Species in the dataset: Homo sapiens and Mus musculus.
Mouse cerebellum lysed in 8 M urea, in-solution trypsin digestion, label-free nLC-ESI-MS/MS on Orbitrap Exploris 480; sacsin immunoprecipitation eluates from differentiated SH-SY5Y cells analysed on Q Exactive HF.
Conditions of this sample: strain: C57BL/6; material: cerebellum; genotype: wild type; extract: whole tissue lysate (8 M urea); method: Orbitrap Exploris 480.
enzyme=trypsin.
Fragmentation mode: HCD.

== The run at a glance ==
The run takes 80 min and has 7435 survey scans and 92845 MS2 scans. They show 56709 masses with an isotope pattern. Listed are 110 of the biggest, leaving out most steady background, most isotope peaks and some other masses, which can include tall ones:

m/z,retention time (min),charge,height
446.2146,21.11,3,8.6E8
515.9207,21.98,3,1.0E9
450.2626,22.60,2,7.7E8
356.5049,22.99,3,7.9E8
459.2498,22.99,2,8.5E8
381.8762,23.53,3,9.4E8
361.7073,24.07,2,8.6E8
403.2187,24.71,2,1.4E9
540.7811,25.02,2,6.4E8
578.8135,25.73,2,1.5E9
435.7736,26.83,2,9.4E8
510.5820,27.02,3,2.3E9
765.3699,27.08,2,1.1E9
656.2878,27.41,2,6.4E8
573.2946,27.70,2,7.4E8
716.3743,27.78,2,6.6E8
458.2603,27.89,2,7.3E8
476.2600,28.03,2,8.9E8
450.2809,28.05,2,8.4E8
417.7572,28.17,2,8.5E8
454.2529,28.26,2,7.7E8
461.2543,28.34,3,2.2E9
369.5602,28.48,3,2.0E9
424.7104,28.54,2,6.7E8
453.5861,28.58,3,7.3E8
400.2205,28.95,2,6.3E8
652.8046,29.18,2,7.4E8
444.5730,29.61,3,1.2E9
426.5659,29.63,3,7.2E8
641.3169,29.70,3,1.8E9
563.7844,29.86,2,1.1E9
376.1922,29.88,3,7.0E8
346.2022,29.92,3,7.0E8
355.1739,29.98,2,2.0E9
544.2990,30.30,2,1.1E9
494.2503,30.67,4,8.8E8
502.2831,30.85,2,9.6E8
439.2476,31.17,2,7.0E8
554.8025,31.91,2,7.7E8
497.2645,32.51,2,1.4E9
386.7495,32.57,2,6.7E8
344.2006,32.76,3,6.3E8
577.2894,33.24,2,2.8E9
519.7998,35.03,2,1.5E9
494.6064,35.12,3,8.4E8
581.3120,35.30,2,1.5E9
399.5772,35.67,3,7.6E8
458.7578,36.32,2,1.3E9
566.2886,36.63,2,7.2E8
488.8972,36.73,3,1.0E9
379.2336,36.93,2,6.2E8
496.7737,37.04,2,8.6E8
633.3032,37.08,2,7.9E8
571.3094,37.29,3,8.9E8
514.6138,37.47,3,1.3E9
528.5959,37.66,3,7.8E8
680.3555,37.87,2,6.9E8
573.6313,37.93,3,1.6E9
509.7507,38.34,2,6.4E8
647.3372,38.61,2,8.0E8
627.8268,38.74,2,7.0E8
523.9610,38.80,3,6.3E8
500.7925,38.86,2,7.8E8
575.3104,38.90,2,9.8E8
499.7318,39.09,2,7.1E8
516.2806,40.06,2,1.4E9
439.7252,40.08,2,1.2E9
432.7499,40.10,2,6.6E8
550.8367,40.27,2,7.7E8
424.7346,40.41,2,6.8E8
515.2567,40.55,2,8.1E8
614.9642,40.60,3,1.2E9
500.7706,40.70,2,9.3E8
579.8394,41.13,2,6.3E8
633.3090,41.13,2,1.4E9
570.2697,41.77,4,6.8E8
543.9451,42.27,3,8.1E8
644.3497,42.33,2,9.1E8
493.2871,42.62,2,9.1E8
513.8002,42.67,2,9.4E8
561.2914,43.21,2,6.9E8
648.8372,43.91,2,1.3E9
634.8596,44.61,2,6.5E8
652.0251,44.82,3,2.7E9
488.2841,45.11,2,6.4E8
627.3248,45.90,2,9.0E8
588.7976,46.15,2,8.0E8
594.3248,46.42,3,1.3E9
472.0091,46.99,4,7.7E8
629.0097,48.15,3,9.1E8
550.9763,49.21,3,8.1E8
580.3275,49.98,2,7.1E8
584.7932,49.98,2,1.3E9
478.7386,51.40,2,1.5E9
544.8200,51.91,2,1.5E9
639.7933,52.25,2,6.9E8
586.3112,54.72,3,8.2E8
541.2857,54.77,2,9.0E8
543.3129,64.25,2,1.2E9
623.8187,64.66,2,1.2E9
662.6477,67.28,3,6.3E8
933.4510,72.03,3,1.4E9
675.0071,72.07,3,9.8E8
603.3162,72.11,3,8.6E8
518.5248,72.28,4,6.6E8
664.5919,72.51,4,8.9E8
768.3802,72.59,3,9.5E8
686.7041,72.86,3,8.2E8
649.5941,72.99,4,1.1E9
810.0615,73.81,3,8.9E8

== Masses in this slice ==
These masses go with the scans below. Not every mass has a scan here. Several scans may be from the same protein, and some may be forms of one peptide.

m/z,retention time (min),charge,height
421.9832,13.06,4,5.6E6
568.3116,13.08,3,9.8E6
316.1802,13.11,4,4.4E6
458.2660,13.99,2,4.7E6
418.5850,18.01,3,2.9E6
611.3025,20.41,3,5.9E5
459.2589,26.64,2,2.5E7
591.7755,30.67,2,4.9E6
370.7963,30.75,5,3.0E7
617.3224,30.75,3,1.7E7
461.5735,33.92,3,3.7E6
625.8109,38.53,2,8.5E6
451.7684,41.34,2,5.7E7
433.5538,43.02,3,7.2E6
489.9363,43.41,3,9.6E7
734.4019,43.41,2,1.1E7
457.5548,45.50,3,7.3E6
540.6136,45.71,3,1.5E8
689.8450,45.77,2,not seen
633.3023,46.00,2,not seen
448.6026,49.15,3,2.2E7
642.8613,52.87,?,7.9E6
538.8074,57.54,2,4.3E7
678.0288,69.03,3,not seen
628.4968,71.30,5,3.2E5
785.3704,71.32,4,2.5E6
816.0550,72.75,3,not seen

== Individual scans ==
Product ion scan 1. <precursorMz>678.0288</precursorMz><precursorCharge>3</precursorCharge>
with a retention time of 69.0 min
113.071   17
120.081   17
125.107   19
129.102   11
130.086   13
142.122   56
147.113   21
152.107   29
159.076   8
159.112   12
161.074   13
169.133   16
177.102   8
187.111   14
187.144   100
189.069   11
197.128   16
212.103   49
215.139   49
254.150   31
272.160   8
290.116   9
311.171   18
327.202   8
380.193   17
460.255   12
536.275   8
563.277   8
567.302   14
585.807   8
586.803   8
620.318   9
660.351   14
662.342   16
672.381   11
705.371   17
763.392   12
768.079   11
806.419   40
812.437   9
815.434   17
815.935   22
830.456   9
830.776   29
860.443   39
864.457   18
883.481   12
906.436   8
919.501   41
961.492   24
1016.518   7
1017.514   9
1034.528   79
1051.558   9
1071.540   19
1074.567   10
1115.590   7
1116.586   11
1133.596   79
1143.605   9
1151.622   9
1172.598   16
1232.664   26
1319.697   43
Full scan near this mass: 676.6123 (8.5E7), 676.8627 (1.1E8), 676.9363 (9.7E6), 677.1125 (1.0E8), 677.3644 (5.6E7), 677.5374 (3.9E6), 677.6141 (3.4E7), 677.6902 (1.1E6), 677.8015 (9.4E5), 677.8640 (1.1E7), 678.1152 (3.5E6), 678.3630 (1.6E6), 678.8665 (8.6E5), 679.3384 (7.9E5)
Peptide candidates: {"M[+15.9949]VHILTSVVGSKC[+57.0215]EVQVK as its M+2 isotope": "50%", "MVH[+15.9949]ILTSVVGSKC[+57.0215]EVQVK as its M+2 isotope": "25%", "another sequence or form": "25%"}
Positional isomers that this scan does not fully resolve.
Protein: Ataxin-2 (Atxn2, O70305), if the peptide is right
Assigned peaks (best match):
- 129.102: y1-H2O
- 130.086: y1-NH3
- 147.113: y1
- 327.202: internal VQV
- 567.302: y10 2+
- 660.351: y12 2+
- 883.481: y16-H2O 2+
- 1016.518: y9-H2O
- 1017.514: y9-H2O isotope
- 1034.528: y9
- 1115.590: y10-H2O
- 1116.586: y10-H2O isotope
- 1133.596: y10
- 1232.664: y11
- 1319.697: y12

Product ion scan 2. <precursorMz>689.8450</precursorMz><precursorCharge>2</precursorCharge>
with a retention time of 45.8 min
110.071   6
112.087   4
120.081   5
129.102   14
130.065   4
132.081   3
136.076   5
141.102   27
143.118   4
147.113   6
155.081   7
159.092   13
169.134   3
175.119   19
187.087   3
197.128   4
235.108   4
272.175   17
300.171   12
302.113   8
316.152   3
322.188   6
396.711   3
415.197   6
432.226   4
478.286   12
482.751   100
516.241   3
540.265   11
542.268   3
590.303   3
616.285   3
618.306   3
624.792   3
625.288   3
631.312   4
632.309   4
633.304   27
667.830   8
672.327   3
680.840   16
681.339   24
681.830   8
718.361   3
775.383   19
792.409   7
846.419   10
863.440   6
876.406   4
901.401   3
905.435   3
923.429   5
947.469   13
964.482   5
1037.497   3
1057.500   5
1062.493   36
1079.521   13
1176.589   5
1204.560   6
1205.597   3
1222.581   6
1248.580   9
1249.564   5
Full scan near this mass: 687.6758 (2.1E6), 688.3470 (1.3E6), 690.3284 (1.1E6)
Peptide candidates: {"IWDTAGQERFR": "65%", "LWDTAGQERFR": "30%"}
The I/L forms fit the peaks equally well.
Protein: Ras-related protein Rab-1B (Rab1b, Q9D1G1) (or a close relative)
Assigned peaks (best match):
- 112.087: imm(R-NH3)
- 120.081: imm(F)
- 159.092: imm(W)
- 175.119: y1
- 272.175: a2
- 300.171: b2
- 302.113: internal WD
- 322.188: y2
- 396.711: y6 2+
- 415.197: b3
- 432.226: y7 2+
- 478.286: y3
- 482.751: y8 2+
- 516.241: b4
- 540.265: y9 2+
- 590.303: y4-NH3
- 624.792: y10-NH3 2+
- 633.304: y10 2+
- 680.840: parent-H2O 2+
- 681.339: parent-NH3 2+
- 718.361: y5-NH3
- 775.383: y6-NH3
- 792.409: y6
- 846.419: y7-NH3
- 863.440: y7
- 901.401: b8
- 947.469: y8-NH3
- 964.482: y8
- 1057.500: b9
- 1062.493: y9-NH3
- 1079.521: y9
- 1204.560: b10
- 1248.580: y10-NH3

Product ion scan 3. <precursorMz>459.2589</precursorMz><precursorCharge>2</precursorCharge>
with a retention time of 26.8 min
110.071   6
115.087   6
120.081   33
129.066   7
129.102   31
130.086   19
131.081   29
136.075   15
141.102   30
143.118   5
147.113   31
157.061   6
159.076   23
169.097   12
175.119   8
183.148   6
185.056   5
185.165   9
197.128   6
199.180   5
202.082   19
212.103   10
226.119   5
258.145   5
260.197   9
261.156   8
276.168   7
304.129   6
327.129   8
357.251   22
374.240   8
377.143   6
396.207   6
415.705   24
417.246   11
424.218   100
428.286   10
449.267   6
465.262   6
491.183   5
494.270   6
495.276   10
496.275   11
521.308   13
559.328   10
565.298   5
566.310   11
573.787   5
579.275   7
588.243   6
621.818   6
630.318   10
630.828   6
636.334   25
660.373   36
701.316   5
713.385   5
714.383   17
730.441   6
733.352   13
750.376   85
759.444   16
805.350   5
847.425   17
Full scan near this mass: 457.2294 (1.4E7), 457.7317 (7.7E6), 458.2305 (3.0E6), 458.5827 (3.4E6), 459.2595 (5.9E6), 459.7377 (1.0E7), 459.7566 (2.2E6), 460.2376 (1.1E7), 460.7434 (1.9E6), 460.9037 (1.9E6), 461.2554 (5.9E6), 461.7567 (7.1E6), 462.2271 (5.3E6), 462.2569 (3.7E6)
Peptide candidates: {"SAVTMAPIK": "99%"}
Protein: Peroxiredoxin-5, mitochondrial (Prdx5, P99029)
Assigned peaks:
- 129.102: y1-H2O
- 130.086: y1-NH3
- 131.081: a2
- 147.113: y1
- 159.076: b2
- 258.145: b3
- 260.197: y2
- 357.251: y3
- 428.286: y4
- 559.328: y5
- 660.373: y6
- 759.444: y7

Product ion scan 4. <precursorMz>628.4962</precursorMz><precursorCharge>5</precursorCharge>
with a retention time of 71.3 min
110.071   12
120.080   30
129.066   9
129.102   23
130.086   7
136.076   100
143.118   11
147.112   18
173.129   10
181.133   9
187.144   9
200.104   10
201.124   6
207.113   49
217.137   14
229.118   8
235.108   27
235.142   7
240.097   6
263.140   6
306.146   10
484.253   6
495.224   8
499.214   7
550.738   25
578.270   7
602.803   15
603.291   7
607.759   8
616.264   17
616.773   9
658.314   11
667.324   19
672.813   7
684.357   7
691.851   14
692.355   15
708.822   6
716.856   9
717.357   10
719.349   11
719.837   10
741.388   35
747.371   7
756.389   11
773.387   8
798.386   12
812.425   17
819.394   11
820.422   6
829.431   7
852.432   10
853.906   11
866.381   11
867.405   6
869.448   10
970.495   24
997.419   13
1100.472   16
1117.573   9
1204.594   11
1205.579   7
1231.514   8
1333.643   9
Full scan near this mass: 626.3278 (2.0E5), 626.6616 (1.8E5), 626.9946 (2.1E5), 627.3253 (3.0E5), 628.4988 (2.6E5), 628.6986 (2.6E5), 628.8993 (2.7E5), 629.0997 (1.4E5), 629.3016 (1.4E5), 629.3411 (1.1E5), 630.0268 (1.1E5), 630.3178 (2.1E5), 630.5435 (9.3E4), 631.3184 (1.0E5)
Peptide candidates: {"AYAANSHQEQMLAQYVESFTQGSIEAHK": "99%"}
Protein: Dipeptidyl peptidase 3 (Dpp3, Q99KK7)
Assigned peaks:
- 110.071: imm(H)
- 120.080: imm(F)
- 129.102: y1-H2O
- 130.086: y1-NH3
- 136.076: imm(Y)
- 147.112: y1
- 173.129: internal SI-CO
- 200.104: internal AQ
- 201.124: internal SI
- 207.113: a2
- 229.118: internal VE
- 235.108: b2
- 235.142: internal YV-CO
- 263.140: internal YV
- 306.146: b3
- 484.253: y4
- 550.738: b10 2+
- 602.803: y11 2+
- 616.264: b11 2+
- 658.314: y12-H2O 2+
- 667.324: y12 2+
- 672.813: b12 2+
- 684.357: y6
- 716.856: y13 2+
- 717.357: y13 2+ isotope
- 741.388: y7
- 798.386: y14 2+
- 852.432: y8-NH3
- 853.906: y15-NH3 2+
- 869.448: y8
- 970.495: y9
- 1100.472: b10
- 1117.573: y10
- 1204.594: y11
- 1231.514: b11
- 1333.643: y12

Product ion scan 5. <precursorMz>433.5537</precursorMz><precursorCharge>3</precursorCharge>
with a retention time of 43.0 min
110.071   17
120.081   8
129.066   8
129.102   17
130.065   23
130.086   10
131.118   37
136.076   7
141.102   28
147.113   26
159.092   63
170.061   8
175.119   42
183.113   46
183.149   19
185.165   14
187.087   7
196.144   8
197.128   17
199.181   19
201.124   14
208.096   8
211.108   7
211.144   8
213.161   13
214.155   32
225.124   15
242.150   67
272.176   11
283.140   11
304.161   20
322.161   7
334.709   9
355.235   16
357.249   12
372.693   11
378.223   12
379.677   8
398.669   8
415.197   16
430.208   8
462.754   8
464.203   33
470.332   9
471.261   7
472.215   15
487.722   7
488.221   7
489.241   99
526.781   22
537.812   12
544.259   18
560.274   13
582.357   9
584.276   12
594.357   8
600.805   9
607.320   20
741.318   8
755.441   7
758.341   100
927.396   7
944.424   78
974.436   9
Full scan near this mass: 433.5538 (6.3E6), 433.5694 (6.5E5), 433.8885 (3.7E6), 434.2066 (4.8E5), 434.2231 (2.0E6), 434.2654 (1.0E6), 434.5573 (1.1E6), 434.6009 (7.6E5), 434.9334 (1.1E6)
Peptide candidates: {"LQIWDT[-18.0106]AGQER": "40%", "LQLWDT[-18.0106]AGQER": "20%", "IQLWDT[-18.0106]AGQER": "20%", "LQIWD[-18.0106]TAGQER": "5%"}
Protein: Ras-related protein Rab-1B (Rab1b, Q9D1G1) (or a close relative)
Assigned peaks (best match):
- 129.066: internal AG
- 159.092: imm(W)
- 175.119: y1
- 214.155: a2
- 225.124: b2-NH3
- 242.150: b2
- 304.161: y2
- 322.161: y6 2+
- 355.235: b3
- 379.677: y7 2+
- 415.197: y3-NH3
- 464.203: y8-NH3 2+
- 472.215: y4-NH3
- 489.241: y4
- 560.274: y5
- 584.276: y10-H2O 2+
- 741.318: y7-NH3
- 758.341: y7
- 927.396: y8-NH3
- 944.424: y8

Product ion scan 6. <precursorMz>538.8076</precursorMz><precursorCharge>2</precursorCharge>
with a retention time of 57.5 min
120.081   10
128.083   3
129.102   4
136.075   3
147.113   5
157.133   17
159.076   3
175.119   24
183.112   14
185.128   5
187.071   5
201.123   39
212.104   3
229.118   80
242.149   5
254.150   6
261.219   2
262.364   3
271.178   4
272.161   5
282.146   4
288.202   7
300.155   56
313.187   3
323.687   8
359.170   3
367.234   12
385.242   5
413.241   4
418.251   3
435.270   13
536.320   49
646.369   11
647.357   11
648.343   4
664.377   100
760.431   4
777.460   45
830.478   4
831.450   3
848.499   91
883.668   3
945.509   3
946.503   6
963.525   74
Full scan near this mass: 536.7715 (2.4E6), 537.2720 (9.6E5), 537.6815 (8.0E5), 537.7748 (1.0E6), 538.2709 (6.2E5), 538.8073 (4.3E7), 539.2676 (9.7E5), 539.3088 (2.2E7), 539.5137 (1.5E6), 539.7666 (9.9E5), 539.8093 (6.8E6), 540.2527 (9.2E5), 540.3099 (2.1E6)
Peptide candidates: {"LDALQTFIR": "99%"}
Protein: Calcium-dependent secretion activator 1 (Cadps, Q80TJ1)
Assigned peaks:
- 120.081: imm(F)
- 157.133: internal AL-CO
- 159.076: internal DA-CO
- 175.119: y1
- 185.128: internal AL
- 187.071: internal DA
- 201.123: a2
- 229.118: b2
- 242.149: internal LQ
- 271.178: y2-NH3
- 272.161: a3
- 282.146: b3-H2O
- 288.202: y2
- 300.155: b3
- 313.187: internal ALQ
- 323.687: y5-H2O 2+
- 385.242: a4
- 413.241: b4
- 435.270: y3
- 536.320: y4
- 646.369: y5-H2O
- 664.377: y5
- 760.431: y6-NH3
- 777.460: y6
- 848.499: y7
- 945.509: y8-H2O
- 946.503: y8-NH3
- 963.525: y8

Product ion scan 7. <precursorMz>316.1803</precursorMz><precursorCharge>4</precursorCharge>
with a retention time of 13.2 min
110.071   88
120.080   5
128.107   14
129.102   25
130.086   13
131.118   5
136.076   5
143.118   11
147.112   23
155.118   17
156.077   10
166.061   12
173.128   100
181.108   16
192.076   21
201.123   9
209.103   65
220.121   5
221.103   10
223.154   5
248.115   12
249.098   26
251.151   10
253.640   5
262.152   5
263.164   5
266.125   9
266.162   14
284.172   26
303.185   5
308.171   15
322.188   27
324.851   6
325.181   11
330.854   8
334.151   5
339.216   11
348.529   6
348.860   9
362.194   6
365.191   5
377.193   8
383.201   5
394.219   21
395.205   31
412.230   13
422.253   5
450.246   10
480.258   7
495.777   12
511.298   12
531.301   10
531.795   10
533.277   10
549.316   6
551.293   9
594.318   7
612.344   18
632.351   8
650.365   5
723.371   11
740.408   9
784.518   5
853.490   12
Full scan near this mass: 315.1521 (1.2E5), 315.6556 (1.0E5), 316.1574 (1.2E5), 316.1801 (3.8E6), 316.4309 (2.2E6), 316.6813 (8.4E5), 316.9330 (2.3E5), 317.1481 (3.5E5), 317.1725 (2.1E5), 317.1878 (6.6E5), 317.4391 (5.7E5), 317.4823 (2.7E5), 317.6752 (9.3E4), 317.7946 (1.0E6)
Peptide candidates: {"TVAHIQTVQHK": "80%", "TVAHLQTVQHK": "15%"}
The I/L forms fit the peaks equally well.
Protein: Long-chain specific acyl-CoA dehydrogenase, mitochondrial (Acadl, P51174)
Assigned peaks (best match):
- 110.071: imm(H)
- 129.102: y1-H2O
- 130.086: y1-NH3
- 147.112: y1
- 173.128: a2
- 181.108: internal AH-CO
- 201.123: b2
- 209.103: internal AH
- 223.154: internal HI-CO
- 251.151: internal HI
- 266.125: internal QH
- 266.162: y2-H2O
- 284.172: y2
- 308.171: internal VAH
- 322.188: internal AHI
- 330.854: y8 3+
- 362.194: y6-NH3 2+
- 365.191: internal VQH
- 394.219: y3-H2O
- 395.205: y3-NH3
- 412.230: y3
- 450.246: internal AHIQ
- 480.258: internal HIQT
- 495.777: y8 2+
- 511.298: y4
- 531.301: y9 2+
- 612.344: y5
- 632.351: b6-H2O
- 650.365: b6
- 723.371: y6-NH3
- 740.408: y6
- 853.490: y7

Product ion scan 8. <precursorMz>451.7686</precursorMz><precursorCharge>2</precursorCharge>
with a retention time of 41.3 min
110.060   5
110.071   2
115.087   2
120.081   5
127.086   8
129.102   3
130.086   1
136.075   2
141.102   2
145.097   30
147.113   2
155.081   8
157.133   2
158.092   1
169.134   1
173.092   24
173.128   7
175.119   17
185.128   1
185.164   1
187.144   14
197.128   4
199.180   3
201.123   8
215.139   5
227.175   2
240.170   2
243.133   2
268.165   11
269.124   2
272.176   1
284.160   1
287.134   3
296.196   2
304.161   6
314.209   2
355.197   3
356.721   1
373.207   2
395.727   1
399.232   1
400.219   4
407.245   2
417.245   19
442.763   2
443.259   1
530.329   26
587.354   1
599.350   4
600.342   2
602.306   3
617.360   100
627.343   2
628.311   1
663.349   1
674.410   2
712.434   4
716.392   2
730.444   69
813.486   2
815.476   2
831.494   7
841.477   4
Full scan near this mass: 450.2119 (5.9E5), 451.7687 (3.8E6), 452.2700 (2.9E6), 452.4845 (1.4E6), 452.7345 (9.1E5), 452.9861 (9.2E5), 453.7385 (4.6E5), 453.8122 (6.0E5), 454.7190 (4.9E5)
Peptide candidates: {"ATLSLLER": "99%"}
Protein: Calcium-dependent secretion activator 1 (Cadps, Q80TJ1) (or a close relative)
Assigned peaks:
- 145.097: a2
- 155.081: b2-H2O
- 158.092: y1-NH3
- 173.092: b2
- 173.128: internal LS-CO
- 175.119: y1
- 187.144: internal TL-CO
- 197.128: internal TL-H2O
- 199.180: internal LL-CO
- 201.123: internal LS
- 215.139: internal TL
- 227.175: internal LL
- 243.133: internal LE
- 268.165: b3-H2O
- 287.134: y2-NH3
- 296.196: internal LSL-H2O
- 304.161: y2
- 314.209: internal LSL
- 355.197: b4-H2O
- 356.721: y6-H2O 2+
- 373.207: b4
- 399.232: y3-H2O
- 400.219: y3-NH3
- 407.245: y7-H2O 2+
- 417.245: y3
- 442.763: parent-H2O 2+
- 443.259: parent-NH3 2+
- 530.329: y4
- 599.350: y5-H2O
- 617.360: y5
- 712.434: y6-H2O
- 730.444: y6
- 813.486: y7-H2O
- 831.494: y7

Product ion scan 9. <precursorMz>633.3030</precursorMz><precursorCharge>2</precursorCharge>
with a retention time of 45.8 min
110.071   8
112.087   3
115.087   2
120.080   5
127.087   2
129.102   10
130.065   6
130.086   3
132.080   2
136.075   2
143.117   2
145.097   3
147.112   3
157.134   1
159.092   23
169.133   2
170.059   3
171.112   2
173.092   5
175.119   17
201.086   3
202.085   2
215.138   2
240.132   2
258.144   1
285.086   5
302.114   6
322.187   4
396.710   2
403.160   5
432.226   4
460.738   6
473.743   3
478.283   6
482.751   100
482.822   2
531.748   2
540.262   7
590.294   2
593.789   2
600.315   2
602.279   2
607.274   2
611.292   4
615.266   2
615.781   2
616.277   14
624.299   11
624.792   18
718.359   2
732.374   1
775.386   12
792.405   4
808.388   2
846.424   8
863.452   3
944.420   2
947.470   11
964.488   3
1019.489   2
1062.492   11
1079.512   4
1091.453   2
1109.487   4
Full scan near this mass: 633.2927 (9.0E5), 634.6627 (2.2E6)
Peptide candidates: {"WDTAGQERFR": "99%"}
Protein: Ras-related protein Rab-1B (Rab1b, Q9D1G1) (or a close relative)
Assigned peaks:
- 112.087: imm(R-NH3)
- 120.080: imm(F)
- 145.097: internal TA-CO
- 159.092: imm(W)
- 173.092: internal TA
- 175.119: y1
- 302.114: b2
- 322.187: y2
- 396.710: y6 2+
- 403.160: b3
- 432.226: y7 2+
- 473.743: y8-H2O 2+
- 478.283: y3
- 482.751: y8 2+
- 531.748: y9-NH3 2+
- 540.262: y9 2+
- 590.294: y4-NH3
- 624.299: parent-H2O 2+
- 624.792: parent-NH3 2+
- 718.359: y5-NH3
- 775.386: y6-NH3
- 792.405: y6
- 846.424: y7-NH3
- 863.452: y7
- 944.420: b8
- 947.470: y8-NH3
- 964.488: y8
- 1062.492: y9-NH3
- 1079.512: y9

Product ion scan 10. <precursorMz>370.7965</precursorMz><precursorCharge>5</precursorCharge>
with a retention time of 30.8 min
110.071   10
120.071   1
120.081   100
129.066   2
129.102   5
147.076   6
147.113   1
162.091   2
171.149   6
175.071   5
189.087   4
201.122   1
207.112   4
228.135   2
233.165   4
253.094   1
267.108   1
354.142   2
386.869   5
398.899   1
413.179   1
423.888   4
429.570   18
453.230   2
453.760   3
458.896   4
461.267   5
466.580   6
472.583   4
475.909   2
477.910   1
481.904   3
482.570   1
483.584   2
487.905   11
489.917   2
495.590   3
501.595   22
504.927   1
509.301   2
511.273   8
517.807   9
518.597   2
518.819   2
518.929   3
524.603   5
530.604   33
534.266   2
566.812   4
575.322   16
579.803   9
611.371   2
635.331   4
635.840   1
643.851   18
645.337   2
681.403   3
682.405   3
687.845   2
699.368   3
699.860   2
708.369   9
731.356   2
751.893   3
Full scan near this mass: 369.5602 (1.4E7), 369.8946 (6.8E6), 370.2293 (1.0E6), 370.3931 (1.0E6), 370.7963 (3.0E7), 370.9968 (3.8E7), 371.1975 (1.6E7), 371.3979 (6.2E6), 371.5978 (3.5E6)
Peptide candidates: {"IFSSEHDIFRESVRK": "99%"}
Protein: Long-chain specific acyl-CoA dehydrogenase, mitochondrial (Acadl, P51174)
Assigned peaks:
- 110.071: imm(H)
- 120.081: imm(F)
- 129.102: y1-H2O
- 147.076: internal SS-CO
- 147.113: y1
- 175.071: internal SS
- 233.165: a2
- 253.094: internal HD
- 267.108: internal EH
- 354.142: internal SEH
- 429.570: y10 3+
- 461.267: y7 2+
- 472.583: y11 3+
- 501.595: y12 3+
- 509.301: y8-NH3 2+
- 517.807: y8 2+
- 530.604: y13 3+
- 566.812: y9-NH3 2+
- 575.322: y9 2+
- 635.331: y10-NH3 2+
- 643.851: y10 2+
- 699.368: y11-H2O 2+
- 699.860: y11-NH3 2+
- 708.369: y11 2+
- 751.893: y12 2+

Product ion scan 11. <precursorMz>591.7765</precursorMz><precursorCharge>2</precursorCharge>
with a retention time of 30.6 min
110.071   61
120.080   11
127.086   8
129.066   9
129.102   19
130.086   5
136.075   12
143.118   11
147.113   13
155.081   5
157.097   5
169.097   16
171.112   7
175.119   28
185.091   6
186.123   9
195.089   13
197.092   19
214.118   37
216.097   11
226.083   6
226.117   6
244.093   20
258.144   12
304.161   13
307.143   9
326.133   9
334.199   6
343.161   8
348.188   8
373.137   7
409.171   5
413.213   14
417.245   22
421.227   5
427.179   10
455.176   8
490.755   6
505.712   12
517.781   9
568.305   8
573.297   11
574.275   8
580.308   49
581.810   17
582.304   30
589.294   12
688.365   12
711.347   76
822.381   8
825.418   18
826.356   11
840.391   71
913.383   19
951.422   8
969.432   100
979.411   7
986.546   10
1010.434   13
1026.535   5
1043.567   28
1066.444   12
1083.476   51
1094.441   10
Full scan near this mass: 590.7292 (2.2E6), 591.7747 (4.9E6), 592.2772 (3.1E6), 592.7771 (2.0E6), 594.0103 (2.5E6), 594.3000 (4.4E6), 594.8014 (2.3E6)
Peptide candidates: {"VNEEMYIER": "99%"}
Protein: Calcium-dependent secretion activator 1 (Cadps, Q80TJ1)
Assigned peaks:
- 136.075: imm(Y)
- 175.119: y1
- 186.123: a2
- 197.092: b2-NH3
- 214.118: b2
- 216.097: internal NE-CO
- 226.083: internal NE-H2O
- 244.093: internal NE
- 304.161: y2
- 326.133: b3-NH3
- 343.161: b3
- 373.137: internal NEE
- 417.245: y3
- 455.176: b4-NH3
- 580.308: y4
- 711.347: y5
- 822.381: y6-H2O
- 840.391: y6
- 951.422: y7-H2O
- 969.432: y7
- 1066.444: y8-NH3
- 1083.476: y8

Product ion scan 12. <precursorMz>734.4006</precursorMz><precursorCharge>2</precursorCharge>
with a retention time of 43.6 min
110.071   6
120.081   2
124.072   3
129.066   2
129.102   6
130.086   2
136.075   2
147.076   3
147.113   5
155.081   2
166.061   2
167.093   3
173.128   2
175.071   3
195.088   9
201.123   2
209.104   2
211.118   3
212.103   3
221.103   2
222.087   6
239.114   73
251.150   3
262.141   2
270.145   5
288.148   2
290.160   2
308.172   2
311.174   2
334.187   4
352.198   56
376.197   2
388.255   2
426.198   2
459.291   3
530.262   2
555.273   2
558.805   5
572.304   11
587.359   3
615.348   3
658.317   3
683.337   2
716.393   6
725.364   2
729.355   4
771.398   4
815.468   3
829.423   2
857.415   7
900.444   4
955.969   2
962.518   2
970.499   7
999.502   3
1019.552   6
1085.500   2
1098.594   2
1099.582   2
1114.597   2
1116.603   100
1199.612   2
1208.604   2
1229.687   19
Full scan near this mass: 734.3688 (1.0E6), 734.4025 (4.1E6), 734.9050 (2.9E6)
Peptide candidates: {"THLPGFVEQAGALK": "99%"}
Protein: Peroxiredoxin-5, mitochondrial (Prdx5, P99029)
Assigned peaks:
- 110.071: imm(H)
- 120.081: imm(F)
- 129.066: internal AG
- 129.102: y1-H2O
- 130.086: y1-NH3
- 147.113: y1
- 155.081: internal PG
- 211.118: a2
- 221.103: b2-H2O
- 239.114: b2
- 251.150: internal HL
- 334.187: b3-H2O
- 352.198: b3
- 388.255: y4
- 459.291: y5
- 530.262: internal PGFVE
- 558.805: y11 2+
- 615.348: y12 2+
- 658.317: internal PGFVEQ
- 716.393: y7
- 815.468: y8
- 1019.552: y10
- 1098.594: y11-H2O
- 1099.582: y11-NH3
- 1116.603: y11
- 1208.604: b12
- 1229.687: y12
Further peaks fit a co-eluting peptide: SSLATMAHAQSLVEAQPNVDK (3+, m/z 733.04): b2 175.071, y2 262.141, y5 572.304, y7 771.398, y8 900.444, b11 1085.500

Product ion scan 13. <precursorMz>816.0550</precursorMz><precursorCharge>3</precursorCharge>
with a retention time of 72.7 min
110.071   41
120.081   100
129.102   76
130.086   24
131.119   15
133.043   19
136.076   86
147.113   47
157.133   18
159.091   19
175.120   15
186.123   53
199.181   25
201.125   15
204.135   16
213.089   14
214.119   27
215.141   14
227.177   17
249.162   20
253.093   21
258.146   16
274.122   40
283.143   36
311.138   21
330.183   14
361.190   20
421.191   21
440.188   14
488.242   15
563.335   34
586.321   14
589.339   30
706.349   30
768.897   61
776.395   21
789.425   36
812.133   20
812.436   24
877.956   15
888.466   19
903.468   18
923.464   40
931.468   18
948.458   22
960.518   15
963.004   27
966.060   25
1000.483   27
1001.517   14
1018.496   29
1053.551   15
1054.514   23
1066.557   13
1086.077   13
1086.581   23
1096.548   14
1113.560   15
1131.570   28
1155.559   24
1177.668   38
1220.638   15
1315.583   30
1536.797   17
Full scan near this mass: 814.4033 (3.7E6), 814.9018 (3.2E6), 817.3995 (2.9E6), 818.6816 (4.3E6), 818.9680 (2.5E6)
Peptide candidates: {"STDFRVPQSIC[+57.0215]TMFNVMVDAK": "90%"}
Protein: Calcium-dependent secretion activator 1 (Cadps, Q80TJ1)
Assigned peaks:
- 120.081: imm(F)
- 129.102: y1-H2O
- 130.086: y1-NH3
- 133.043: imm(C(cam))
- 147.113: y1
- 201.125: y2-NH3
- 330.183: internal VMV
- 706.349: b6
- 776.395: y7
- 903.468: a8
- 923.464: y8
- 931.468: b8
- 1000.483: b9-H2O
- 1018.496: b9
- 1054.514: y9
- 1113.560: b10-H2O
- 1131.570: b10
- 1155.559: y10
- 1315.583: y11

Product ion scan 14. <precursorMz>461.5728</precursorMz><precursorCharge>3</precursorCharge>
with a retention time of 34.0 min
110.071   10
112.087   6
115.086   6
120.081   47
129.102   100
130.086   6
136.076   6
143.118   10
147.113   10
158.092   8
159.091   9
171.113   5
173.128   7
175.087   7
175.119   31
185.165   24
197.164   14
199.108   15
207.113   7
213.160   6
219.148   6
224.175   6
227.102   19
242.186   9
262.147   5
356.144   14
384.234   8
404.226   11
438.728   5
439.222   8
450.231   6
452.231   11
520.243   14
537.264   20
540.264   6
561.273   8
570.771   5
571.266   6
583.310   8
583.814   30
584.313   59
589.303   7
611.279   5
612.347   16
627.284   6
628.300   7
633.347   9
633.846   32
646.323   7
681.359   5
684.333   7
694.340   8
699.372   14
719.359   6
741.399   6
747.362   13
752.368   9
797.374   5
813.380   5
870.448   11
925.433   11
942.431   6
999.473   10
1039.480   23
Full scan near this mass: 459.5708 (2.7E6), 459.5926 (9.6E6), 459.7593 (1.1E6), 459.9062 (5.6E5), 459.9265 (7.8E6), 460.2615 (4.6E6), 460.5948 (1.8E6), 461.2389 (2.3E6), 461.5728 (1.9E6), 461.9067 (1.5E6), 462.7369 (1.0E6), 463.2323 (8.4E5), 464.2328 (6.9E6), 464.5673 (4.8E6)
Peptide candidates: {"RLNLDSFSSTSR": "99%"}
Protein: Protein transport protein Sec16A (Sec16a, E9QAT4)
Assigned peaks:
- 112.087: imm(R-NH3)
- 120.081: imm(F)
- 158.092: y1-NH3
- 175.119: y1
- 262.147: y2
- 384.234: b3
- 450.231: y4
- 520.243: y5-NH3
- 537.264: y5
- 561.273: b10 2+
- 612.347: b5
- 681.359: b6-H2O
- 684.333: y6
- 699.372: b6
- 999.473: y9

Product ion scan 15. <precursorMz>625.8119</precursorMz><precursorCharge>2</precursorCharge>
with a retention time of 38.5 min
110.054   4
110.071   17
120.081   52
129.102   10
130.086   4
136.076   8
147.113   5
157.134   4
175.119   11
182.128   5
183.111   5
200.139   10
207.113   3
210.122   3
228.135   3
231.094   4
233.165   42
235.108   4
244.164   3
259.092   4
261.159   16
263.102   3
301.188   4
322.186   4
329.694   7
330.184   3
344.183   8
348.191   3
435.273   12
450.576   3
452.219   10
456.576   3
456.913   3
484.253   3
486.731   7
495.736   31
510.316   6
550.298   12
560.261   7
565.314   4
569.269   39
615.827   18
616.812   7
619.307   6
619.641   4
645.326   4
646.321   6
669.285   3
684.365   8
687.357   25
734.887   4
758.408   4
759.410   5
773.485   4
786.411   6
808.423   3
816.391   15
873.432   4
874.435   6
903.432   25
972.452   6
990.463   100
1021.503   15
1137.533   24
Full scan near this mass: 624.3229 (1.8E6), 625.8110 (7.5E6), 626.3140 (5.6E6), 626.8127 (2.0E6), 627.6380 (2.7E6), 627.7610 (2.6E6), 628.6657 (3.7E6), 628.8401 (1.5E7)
Peptide candidates: {"IFSSEHDIFR": "99%"}
Protein: Long-chain specific acyl-CoA dehydrogenase, mitochondrial (Acadl, P51174)
Assigned peaks:
- 110.071: imm(H)
- 120.081: imm(F)
- 175.119: y1
- 207.113: internal FS-CO
- 233.165: a2
- 235.108: internal FS
- 261.159: b2
- 322.186: y2
- 330.184: b3-H2O
- 344.183: y5 2+
- 348.191: b3
- 435.273: y3
- 452.219: y7 2+
- 486.731: y8-H2O 2+
- 495.736: y8 2+
- 550.298: y4
- 560.261: y9-H2O 2+
- 569.269: y9 2+
- 616.812: parent-H2O 2+
- 687.357: y5
- 903.432: y7
- 972.452: y8-H2O
- 990.463: y8
- 1137.533: y9

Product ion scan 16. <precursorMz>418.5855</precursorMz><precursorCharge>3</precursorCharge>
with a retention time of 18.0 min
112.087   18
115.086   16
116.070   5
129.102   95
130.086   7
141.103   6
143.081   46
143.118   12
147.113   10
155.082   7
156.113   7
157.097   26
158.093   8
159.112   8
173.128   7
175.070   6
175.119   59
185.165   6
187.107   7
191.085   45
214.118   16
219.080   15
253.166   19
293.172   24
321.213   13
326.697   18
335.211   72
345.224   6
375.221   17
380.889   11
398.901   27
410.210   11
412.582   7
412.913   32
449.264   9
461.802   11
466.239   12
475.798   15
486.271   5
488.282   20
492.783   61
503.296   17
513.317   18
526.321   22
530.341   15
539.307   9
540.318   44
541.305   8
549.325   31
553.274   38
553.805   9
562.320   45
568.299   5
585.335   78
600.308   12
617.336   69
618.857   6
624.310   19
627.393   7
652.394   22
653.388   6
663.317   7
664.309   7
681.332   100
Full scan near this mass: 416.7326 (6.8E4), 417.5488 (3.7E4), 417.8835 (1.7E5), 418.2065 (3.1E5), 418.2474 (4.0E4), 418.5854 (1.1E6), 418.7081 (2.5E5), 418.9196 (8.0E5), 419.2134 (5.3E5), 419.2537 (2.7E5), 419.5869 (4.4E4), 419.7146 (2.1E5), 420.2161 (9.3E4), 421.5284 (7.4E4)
Peptide candidates: {"IRSVGRPALER": "99%"}
Protein: Dipeptidyl peptidase 3 (Dpp3, Q99KK7)
Assigned peaks:
- 112.087: imm(R-NH3)
- 158.093: y1-NH3
- 159.112: internal SV-CO
- 175.119: y1
- 187.107: internal SV
- 253.166: b2-NH3
- 293.172: y5 2+
- 326.697: b6-NH3 2+
- 335.211: b6 2+
- 375.221: b7-NH3 2+
- 380.889: y10 3+
- 412.582: parent-H2O 3+
- 412.913: parent-NH3 3+
- 449.264: y8 2+
- 475.798: b9 2+
- 488.282: y4
- 492.783: y9 2+
- 513.317: b5
- 540.318: b10 2+
- 562.320: y10-NH3 2+
- 585.335: y5
- 652.394: b6-NH3
Further peaks fit a co-eluting peptide: GVGASGSFR (2+, m/z 419.21): b2 157.097, b3 214.118, y4 466.239, y5 553.274, y6 624.310, y7 681.332

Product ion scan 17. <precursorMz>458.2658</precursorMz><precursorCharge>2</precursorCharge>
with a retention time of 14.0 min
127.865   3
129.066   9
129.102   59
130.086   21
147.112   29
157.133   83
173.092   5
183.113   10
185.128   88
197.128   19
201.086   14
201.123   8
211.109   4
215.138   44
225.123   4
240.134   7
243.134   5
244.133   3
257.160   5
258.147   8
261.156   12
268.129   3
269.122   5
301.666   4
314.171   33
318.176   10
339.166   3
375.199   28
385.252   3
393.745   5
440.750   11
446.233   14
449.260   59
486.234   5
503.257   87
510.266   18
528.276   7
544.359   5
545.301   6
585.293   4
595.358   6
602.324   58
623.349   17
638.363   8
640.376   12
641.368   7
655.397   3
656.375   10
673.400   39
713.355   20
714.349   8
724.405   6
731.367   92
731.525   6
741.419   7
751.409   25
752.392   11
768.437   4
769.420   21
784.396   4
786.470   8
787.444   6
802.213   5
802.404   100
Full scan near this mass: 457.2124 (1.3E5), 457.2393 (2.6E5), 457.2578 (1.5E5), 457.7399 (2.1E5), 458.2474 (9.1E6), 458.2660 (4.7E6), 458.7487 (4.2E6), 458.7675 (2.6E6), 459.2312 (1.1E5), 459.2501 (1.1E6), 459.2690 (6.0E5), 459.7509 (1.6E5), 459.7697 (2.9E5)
Peptide candidates: {"ELERLQK": "70%", "EIERLQK": "30%"}
The I/L forms fit the peaks equally well.
Protein: Calcium-dependent secretion activator 1 (Cadps, Q80TJ1) (or a close relative)
Assigned peaks (best match):
- 129.102: y1-H2O
- 130.086: y1-NH3
- 147.112: y1
- 215.138: a2
- 225.123: b2-H2O
- 243.134: b2
- 257.160: y2-H2O
- 258.147: y2-NH3
- 393.745: y6 2+
- 449.260: parent-H2O 2+
- 510.266: b4-H2O
- 528.276: b4
- 544.359: y4
- 623.349: b5-H2O
- 641.368: b5
- 655.397: y5-H2O
- 656.375: y5-NH3
- 673.400: y5
- 751.409: b6-H2O
- 752.392: b6-NH3
- 769.420: b6
- 786.470: y6

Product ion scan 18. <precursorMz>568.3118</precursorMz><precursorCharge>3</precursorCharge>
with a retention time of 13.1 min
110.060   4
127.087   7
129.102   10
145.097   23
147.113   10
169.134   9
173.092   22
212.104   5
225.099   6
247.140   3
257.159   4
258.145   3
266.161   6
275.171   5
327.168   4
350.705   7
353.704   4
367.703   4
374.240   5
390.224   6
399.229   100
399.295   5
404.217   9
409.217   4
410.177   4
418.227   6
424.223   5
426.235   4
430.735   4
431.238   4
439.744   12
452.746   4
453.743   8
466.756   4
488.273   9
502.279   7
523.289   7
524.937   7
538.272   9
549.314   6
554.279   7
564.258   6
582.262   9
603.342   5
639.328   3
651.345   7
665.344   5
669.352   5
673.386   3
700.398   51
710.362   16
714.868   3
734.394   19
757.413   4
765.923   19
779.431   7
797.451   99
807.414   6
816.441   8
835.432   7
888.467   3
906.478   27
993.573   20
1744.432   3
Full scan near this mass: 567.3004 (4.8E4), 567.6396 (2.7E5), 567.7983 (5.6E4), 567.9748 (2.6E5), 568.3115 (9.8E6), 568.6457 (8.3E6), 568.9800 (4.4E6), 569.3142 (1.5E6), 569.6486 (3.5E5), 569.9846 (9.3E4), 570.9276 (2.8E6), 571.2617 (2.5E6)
Peptide candidates: {"ATGQSHKPVPPTQVQK": "99%"}
Protein: Calcium-dependent secretion activator 1 (Cadps, Q80TJ1)
Assigned peaks:
- 129.102: y1-H2O
- 145.097: a2
- 147.113: y1
- 173.092: b2
- 212.104: b3-H2O
- 225.099: internal SH
- 257.159: y2-H2O
- 258.145: y2-NH3
- 266.161: internal HK
- 275.171: y2
- 327.168: internal PTQ
- 350.705: y6 2+
- 374.240: y3
- 390.224: y7-H2O 2+
- 399.229: y7 2+
- 410.177: internal GQSH
- 426.235: internal PTQV
- 453.743: b9 2+
- 523.289: internal PPTQV
- 564.258: b6-H2O
- 582.262: b6
- 603.342: y5
- 651.345: internal PPTQVQ
- 665.344: b13 2+
- 673.386: y12 2+
- 700.398: y6
- 710.362: b7
- 757.413: y14-NH3 2+
- 765.923: y14 2+
- 797.451: y7
- 807.414: b8
- 816.441: y15 2+
- 888.467: b9-H2O
- 906.478: b9
- 993.573: y9

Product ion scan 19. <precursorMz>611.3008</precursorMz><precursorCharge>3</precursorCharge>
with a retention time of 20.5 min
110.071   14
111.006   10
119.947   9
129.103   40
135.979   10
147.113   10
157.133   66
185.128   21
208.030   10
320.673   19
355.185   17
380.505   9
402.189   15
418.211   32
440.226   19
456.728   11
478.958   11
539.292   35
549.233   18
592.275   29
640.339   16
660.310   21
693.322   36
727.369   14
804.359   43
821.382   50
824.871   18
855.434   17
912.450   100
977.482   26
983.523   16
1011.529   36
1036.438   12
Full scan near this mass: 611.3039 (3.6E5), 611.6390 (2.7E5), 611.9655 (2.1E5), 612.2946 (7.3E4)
Peptide candidates: {"RGPEVTSQGVQTSSPACK": "99%"}
Protein: Ataxin-2 (Atxn2, O70305)
Assigned peaks:
- 129.103: y1-H2O
- 147.113: y1
- 320.673: b6 2+
- 355.185: b7-H2O 2+
- 402.189: y8-H2O 2+
- 418.211: y4
- 440.226: b4
- 456.728: b9 2+
- 539.292: b5
- 592.275: y6
- 640.339: b6
- 693.322: y7
- 727.369: b7
- 804.359: y8-NH3
- 821.382: y8
- 855.434: b8
- 912.450: b9
- 977.482: y10
- 983.523: a10
- 1011.529: b10

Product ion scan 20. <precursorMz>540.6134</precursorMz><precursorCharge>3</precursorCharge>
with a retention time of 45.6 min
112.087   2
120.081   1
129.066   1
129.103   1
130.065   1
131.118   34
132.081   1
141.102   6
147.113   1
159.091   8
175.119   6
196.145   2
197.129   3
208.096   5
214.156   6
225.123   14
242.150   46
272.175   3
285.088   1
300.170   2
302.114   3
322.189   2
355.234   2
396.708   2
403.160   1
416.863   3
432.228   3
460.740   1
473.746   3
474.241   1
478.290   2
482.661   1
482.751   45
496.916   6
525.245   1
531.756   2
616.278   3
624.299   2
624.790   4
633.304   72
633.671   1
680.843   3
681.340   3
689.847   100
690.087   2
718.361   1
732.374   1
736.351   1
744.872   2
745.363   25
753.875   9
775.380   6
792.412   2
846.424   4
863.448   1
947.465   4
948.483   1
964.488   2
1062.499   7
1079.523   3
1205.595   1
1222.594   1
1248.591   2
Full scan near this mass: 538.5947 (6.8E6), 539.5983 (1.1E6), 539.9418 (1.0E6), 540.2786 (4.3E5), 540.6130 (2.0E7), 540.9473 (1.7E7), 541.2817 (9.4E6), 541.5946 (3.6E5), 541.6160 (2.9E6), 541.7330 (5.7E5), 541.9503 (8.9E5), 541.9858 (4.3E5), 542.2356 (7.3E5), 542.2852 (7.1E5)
Peptide candidates: {"LQIWDTAGQERFR": "45%", "LQLWDTAGQERFR": "45%", "IQLWDTAGQERFR": "10%"}
The I/L forms fit the peaks equally well.
Protein: Ras-related protein Rab-1B (Rab1b, Q9D1G1) (or a close relative)
Assigned peaks (best match):
- 112.087: imm(R-NH3)
- 120.081: imm(F)
- 129.066: internal AG
- 159.091: imm(W)
- 175.119: y1
- 214.156: a2
- 225.123: b2-NH3
- 242.150: b2
- 272.175: internal IW-CO
- 300.170: internal IW
- 302.114: internal WD
- 322.189: y2
- 355.234: b3
- 396.708: y6 2+
- 403.160: internal WDT
- 432.228: y7 2+
- 473.746: y8-H2O 2+
- 474.241: y8-NH3 2+
- 478.290: y3
- 482.751: y8 2+
- 531.756: y9-NH3 2+
- 624.299: y10-H2O 2+
- 624.790: y10-NH3 2+
- 633.304: y10 2+
- 680.843: y11-H2O 2+
- 681.340: y11-H2O 2+ isotope
- 689.847: y11 2+
- 718.361: y5-NH3
- 744.872: y12-H2O 2+
- 745.363: y12-NH3 2+
- 753.875: y12 2+
- 775.380: y6-NH3
- 792.412: y6
- 846.424: y7-NH3
- 863.448: y7
- 947.465: y8-NH3
- 964.488: y8
- 1062.499: y9-NH3
- 1079.523: y9

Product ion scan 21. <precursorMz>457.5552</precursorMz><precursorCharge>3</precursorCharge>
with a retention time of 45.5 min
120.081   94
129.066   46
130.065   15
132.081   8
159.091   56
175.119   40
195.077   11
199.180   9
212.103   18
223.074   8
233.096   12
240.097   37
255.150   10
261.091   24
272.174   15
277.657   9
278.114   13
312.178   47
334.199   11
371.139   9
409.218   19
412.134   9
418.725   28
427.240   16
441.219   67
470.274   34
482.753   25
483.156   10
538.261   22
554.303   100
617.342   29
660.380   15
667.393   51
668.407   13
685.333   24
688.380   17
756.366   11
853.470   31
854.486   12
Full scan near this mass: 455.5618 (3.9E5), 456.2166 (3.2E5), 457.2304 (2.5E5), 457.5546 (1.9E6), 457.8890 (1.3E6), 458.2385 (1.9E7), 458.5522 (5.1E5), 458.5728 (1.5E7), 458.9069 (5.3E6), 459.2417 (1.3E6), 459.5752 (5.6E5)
Peptide candidates: {"EQMEWLIEHR": "99%"}
Protein: Cullin-5 (Cul5, Q9D5V5)
Assigned peaks:
- 159.091: imm(W)
- 175.119: y1
- 233.096: internal ME-CO
- 240.097: b2-H2O
- 261.091: internal ME
- 277.657: y4 2+
- 312.178: y2
- 334.199: y5 2+
- 371.139: b3-H2O
- 418.725: y6-NH3 2+
- 427.240: y6 2+
- 441.219: y3
- 482.753: y7-H2O 2+
- 554.303: y4
- 667.393: y5
- 853.470: y6
Further peaks fit a co-eluting peptide: RIAEFAFEYAR (3+, m/z 458.24): y3 409.218, b4 470.274, y4 538.261, b5 617.342, y5 685.333, b6 688.380, y6 756.366

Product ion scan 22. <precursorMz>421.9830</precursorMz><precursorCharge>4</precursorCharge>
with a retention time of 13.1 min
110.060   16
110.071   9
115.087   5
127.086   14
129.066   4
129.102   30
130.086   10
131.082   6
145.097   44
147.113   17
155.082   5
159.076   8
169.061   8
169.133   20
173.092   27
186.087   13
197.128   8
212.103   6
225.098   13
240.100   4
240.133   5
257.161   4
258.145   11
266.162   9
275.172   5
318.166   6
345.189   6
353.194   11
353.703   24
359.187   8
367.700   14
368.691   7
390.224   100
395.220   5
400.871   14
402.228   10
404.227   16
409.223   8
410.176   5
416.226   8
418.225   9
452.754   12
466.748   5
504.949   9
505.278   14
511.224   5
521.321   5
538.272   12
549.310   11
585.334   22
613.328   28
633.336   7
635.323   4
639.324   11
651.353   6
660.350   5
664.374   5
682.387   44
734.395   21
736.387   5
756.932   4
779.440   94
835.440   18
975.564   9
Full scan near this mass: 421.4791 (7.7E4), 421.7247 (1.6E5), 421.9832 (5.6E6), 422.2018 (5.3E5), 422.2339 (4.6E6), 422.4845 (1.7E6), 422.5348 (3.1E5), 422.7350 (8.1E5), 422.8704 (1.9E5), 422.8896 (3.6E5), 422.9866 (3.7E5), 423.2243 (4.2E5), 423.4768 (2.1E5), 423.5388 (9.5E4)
Against scan 18, the neutral mass is about 18.01 Da lighter. Shared peaks include scan 18's b2, y1 and y2. Moved by the same mass, divided by the ion's charge: that scan's y5 to 585.334, y6 to 682.387, y7 to 779.440, y7 2+ to 390.224, y9 to 975.564.
Peptide candidates: {"ATGQSHKPVPPT[-18.0106]QVQK": "85%", "another sequence or form": "15%"}
Protein: Calcium-dependent secretion activator 1 (Cadps, Q80TJ1)
Assigned peaks:
- 110.071: imm(H)
- 129.102: y1-H2O
- 130.086: y1-NH3
- 131.082: internal TG-CO
- 145.097: a2
- 147.113: y1
- 155.082: b2-H2O
- 159.076: internal TG
- 169.133: internal PV-CO
- 173.092: b2
- 186.087: internal GQ
- 197.128: internal PV
- 212.103: b3-H2O
- 225.098: internal SH
- 257.161: y2-H2O
- 258.145: y2-NH3
- 266.162: internal HK
- 275.172: y2
- 353.194: internal SHK
- 390.224: y7 2+
- 404.227: y15 4+
- 410.176: internal GQSH
- 504.949: y14 3+
- 505.278: internal PPT[-18.0106]QV
- 585.334: y5
- 633.336: internal PPT[-18.0106]QVQ
- 664.374: y12 2+
- 682.387: y6
- 779.440: y7
- 975.564: y9

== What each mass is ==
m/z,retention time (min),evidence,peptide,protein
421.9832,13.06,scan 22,ATGQSHKPVPPT[-18.0106]QVQK,Cadps
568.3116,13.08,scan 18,ATGQSHKPVPPTQVQK,Cadps
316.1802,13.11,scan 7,TVAHIQTVQHK (I or L uncertain),Acadl
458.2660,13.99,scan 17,ELERLQK (I or L uncertain),Cadps (or a close relative)
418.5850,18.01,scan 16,IRSVGRPALER,Dpp3
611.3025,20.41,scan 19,RGPEVTSQGVQTSSPACK,Atxn2
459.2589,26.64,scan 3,SAVTMAPIK,Prdx5
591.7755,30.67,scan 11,VNEEMYIER,Cadps
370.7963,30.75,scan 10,IFSSEHDIFRESVRK,Acadl
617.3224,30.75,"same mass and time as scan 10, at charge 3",IFSSEHDIFRESVRK,Acadl
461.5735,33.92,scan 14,RLNLDSFSSTSR,Sec16a
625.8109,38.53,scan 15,IFSSEHDIFR,Acadl
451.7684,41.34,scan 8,ATLSLLER,Cadps (or a close relative)
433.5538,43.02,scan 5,LQIWDT[-18.0106]AGQER (site uncertain),Rab1b (or a close relative)
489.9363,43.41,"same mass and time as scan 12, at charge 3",THLPGFVEQAGALK,Prdx5
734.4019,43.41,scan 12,THLPGFVEQAGALK,Prdx5
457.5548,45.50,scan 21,EQMEWLIEHR,Cul5
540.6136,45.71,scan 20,LQIWDTAGQERFR (I or L uncertain),Rab1b (or a close relative)
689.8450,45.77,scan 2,IWDTAGQERFR (I or L uncertain),Rab1b (or a close relative)
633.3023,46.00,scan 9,WDTAGQERFR,Rab1b (or a close relative)
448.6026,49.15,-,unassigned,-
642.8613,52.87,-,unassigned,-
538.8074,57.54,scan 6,LDALQTFIR,Cadps
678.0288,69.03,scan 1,M[+15.9949]VHILTSVVGSKC[+57.0215]EVQVK as its M+2 isotope (uncertain),"Atxn2, if the peptide is right"
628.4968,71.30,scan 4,AYAANSHQEQMLAQYVESFTQGSIEAHK,Dpp3
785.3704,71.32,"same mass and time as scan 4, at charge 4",AYAANSHQEQMLAQYVESFTQGSIEAHK,Dpp3
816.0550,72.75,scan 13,STDFRVPQSIC[+57.0215]TMFNVMVDAK,Cadps

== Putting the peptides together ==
- Scans 2, 5, 9 and 20: 4 peptides of Ras-related protein Rab-1B (Rab1b, Q9D1G1). These scans cover residues 59-71 of its 201 residues. Each could also come from a close relative.
- Scans 3 and 12: 2 peptides of Peroxiredoxin-5, mitochondrial (Prdx5, P99029). These scans cover residues 45-53 and 99-112 of its 210 residues.
- Scans 4 and 16: 2 peptides of Dipeptidyl peptidase 3 (Dpp3, Q99KK7). These scans cover residues 267-294 and 610-620 of its 738 residues.
- Scans 6, 8, 11, 13, 17, 18 and 22: 6 peptides of Calcium-dependent secretion activator 1 (Cadps, Q80TJ1). These scans cover residues 102-108, 620-635, 814-821, 1073-1081, 1127-1147 and 1250-1258 of its 1355 residues. 2 of the peptides could also come from a close relative.
- Scans 7, 10 and 15: 3 peptides of Long-chain specific acyl-CoA dehydrogenase, mitochondrial (Acadl, P51174). These scans cover residues 52-66 and 323-333 of its 430 residues.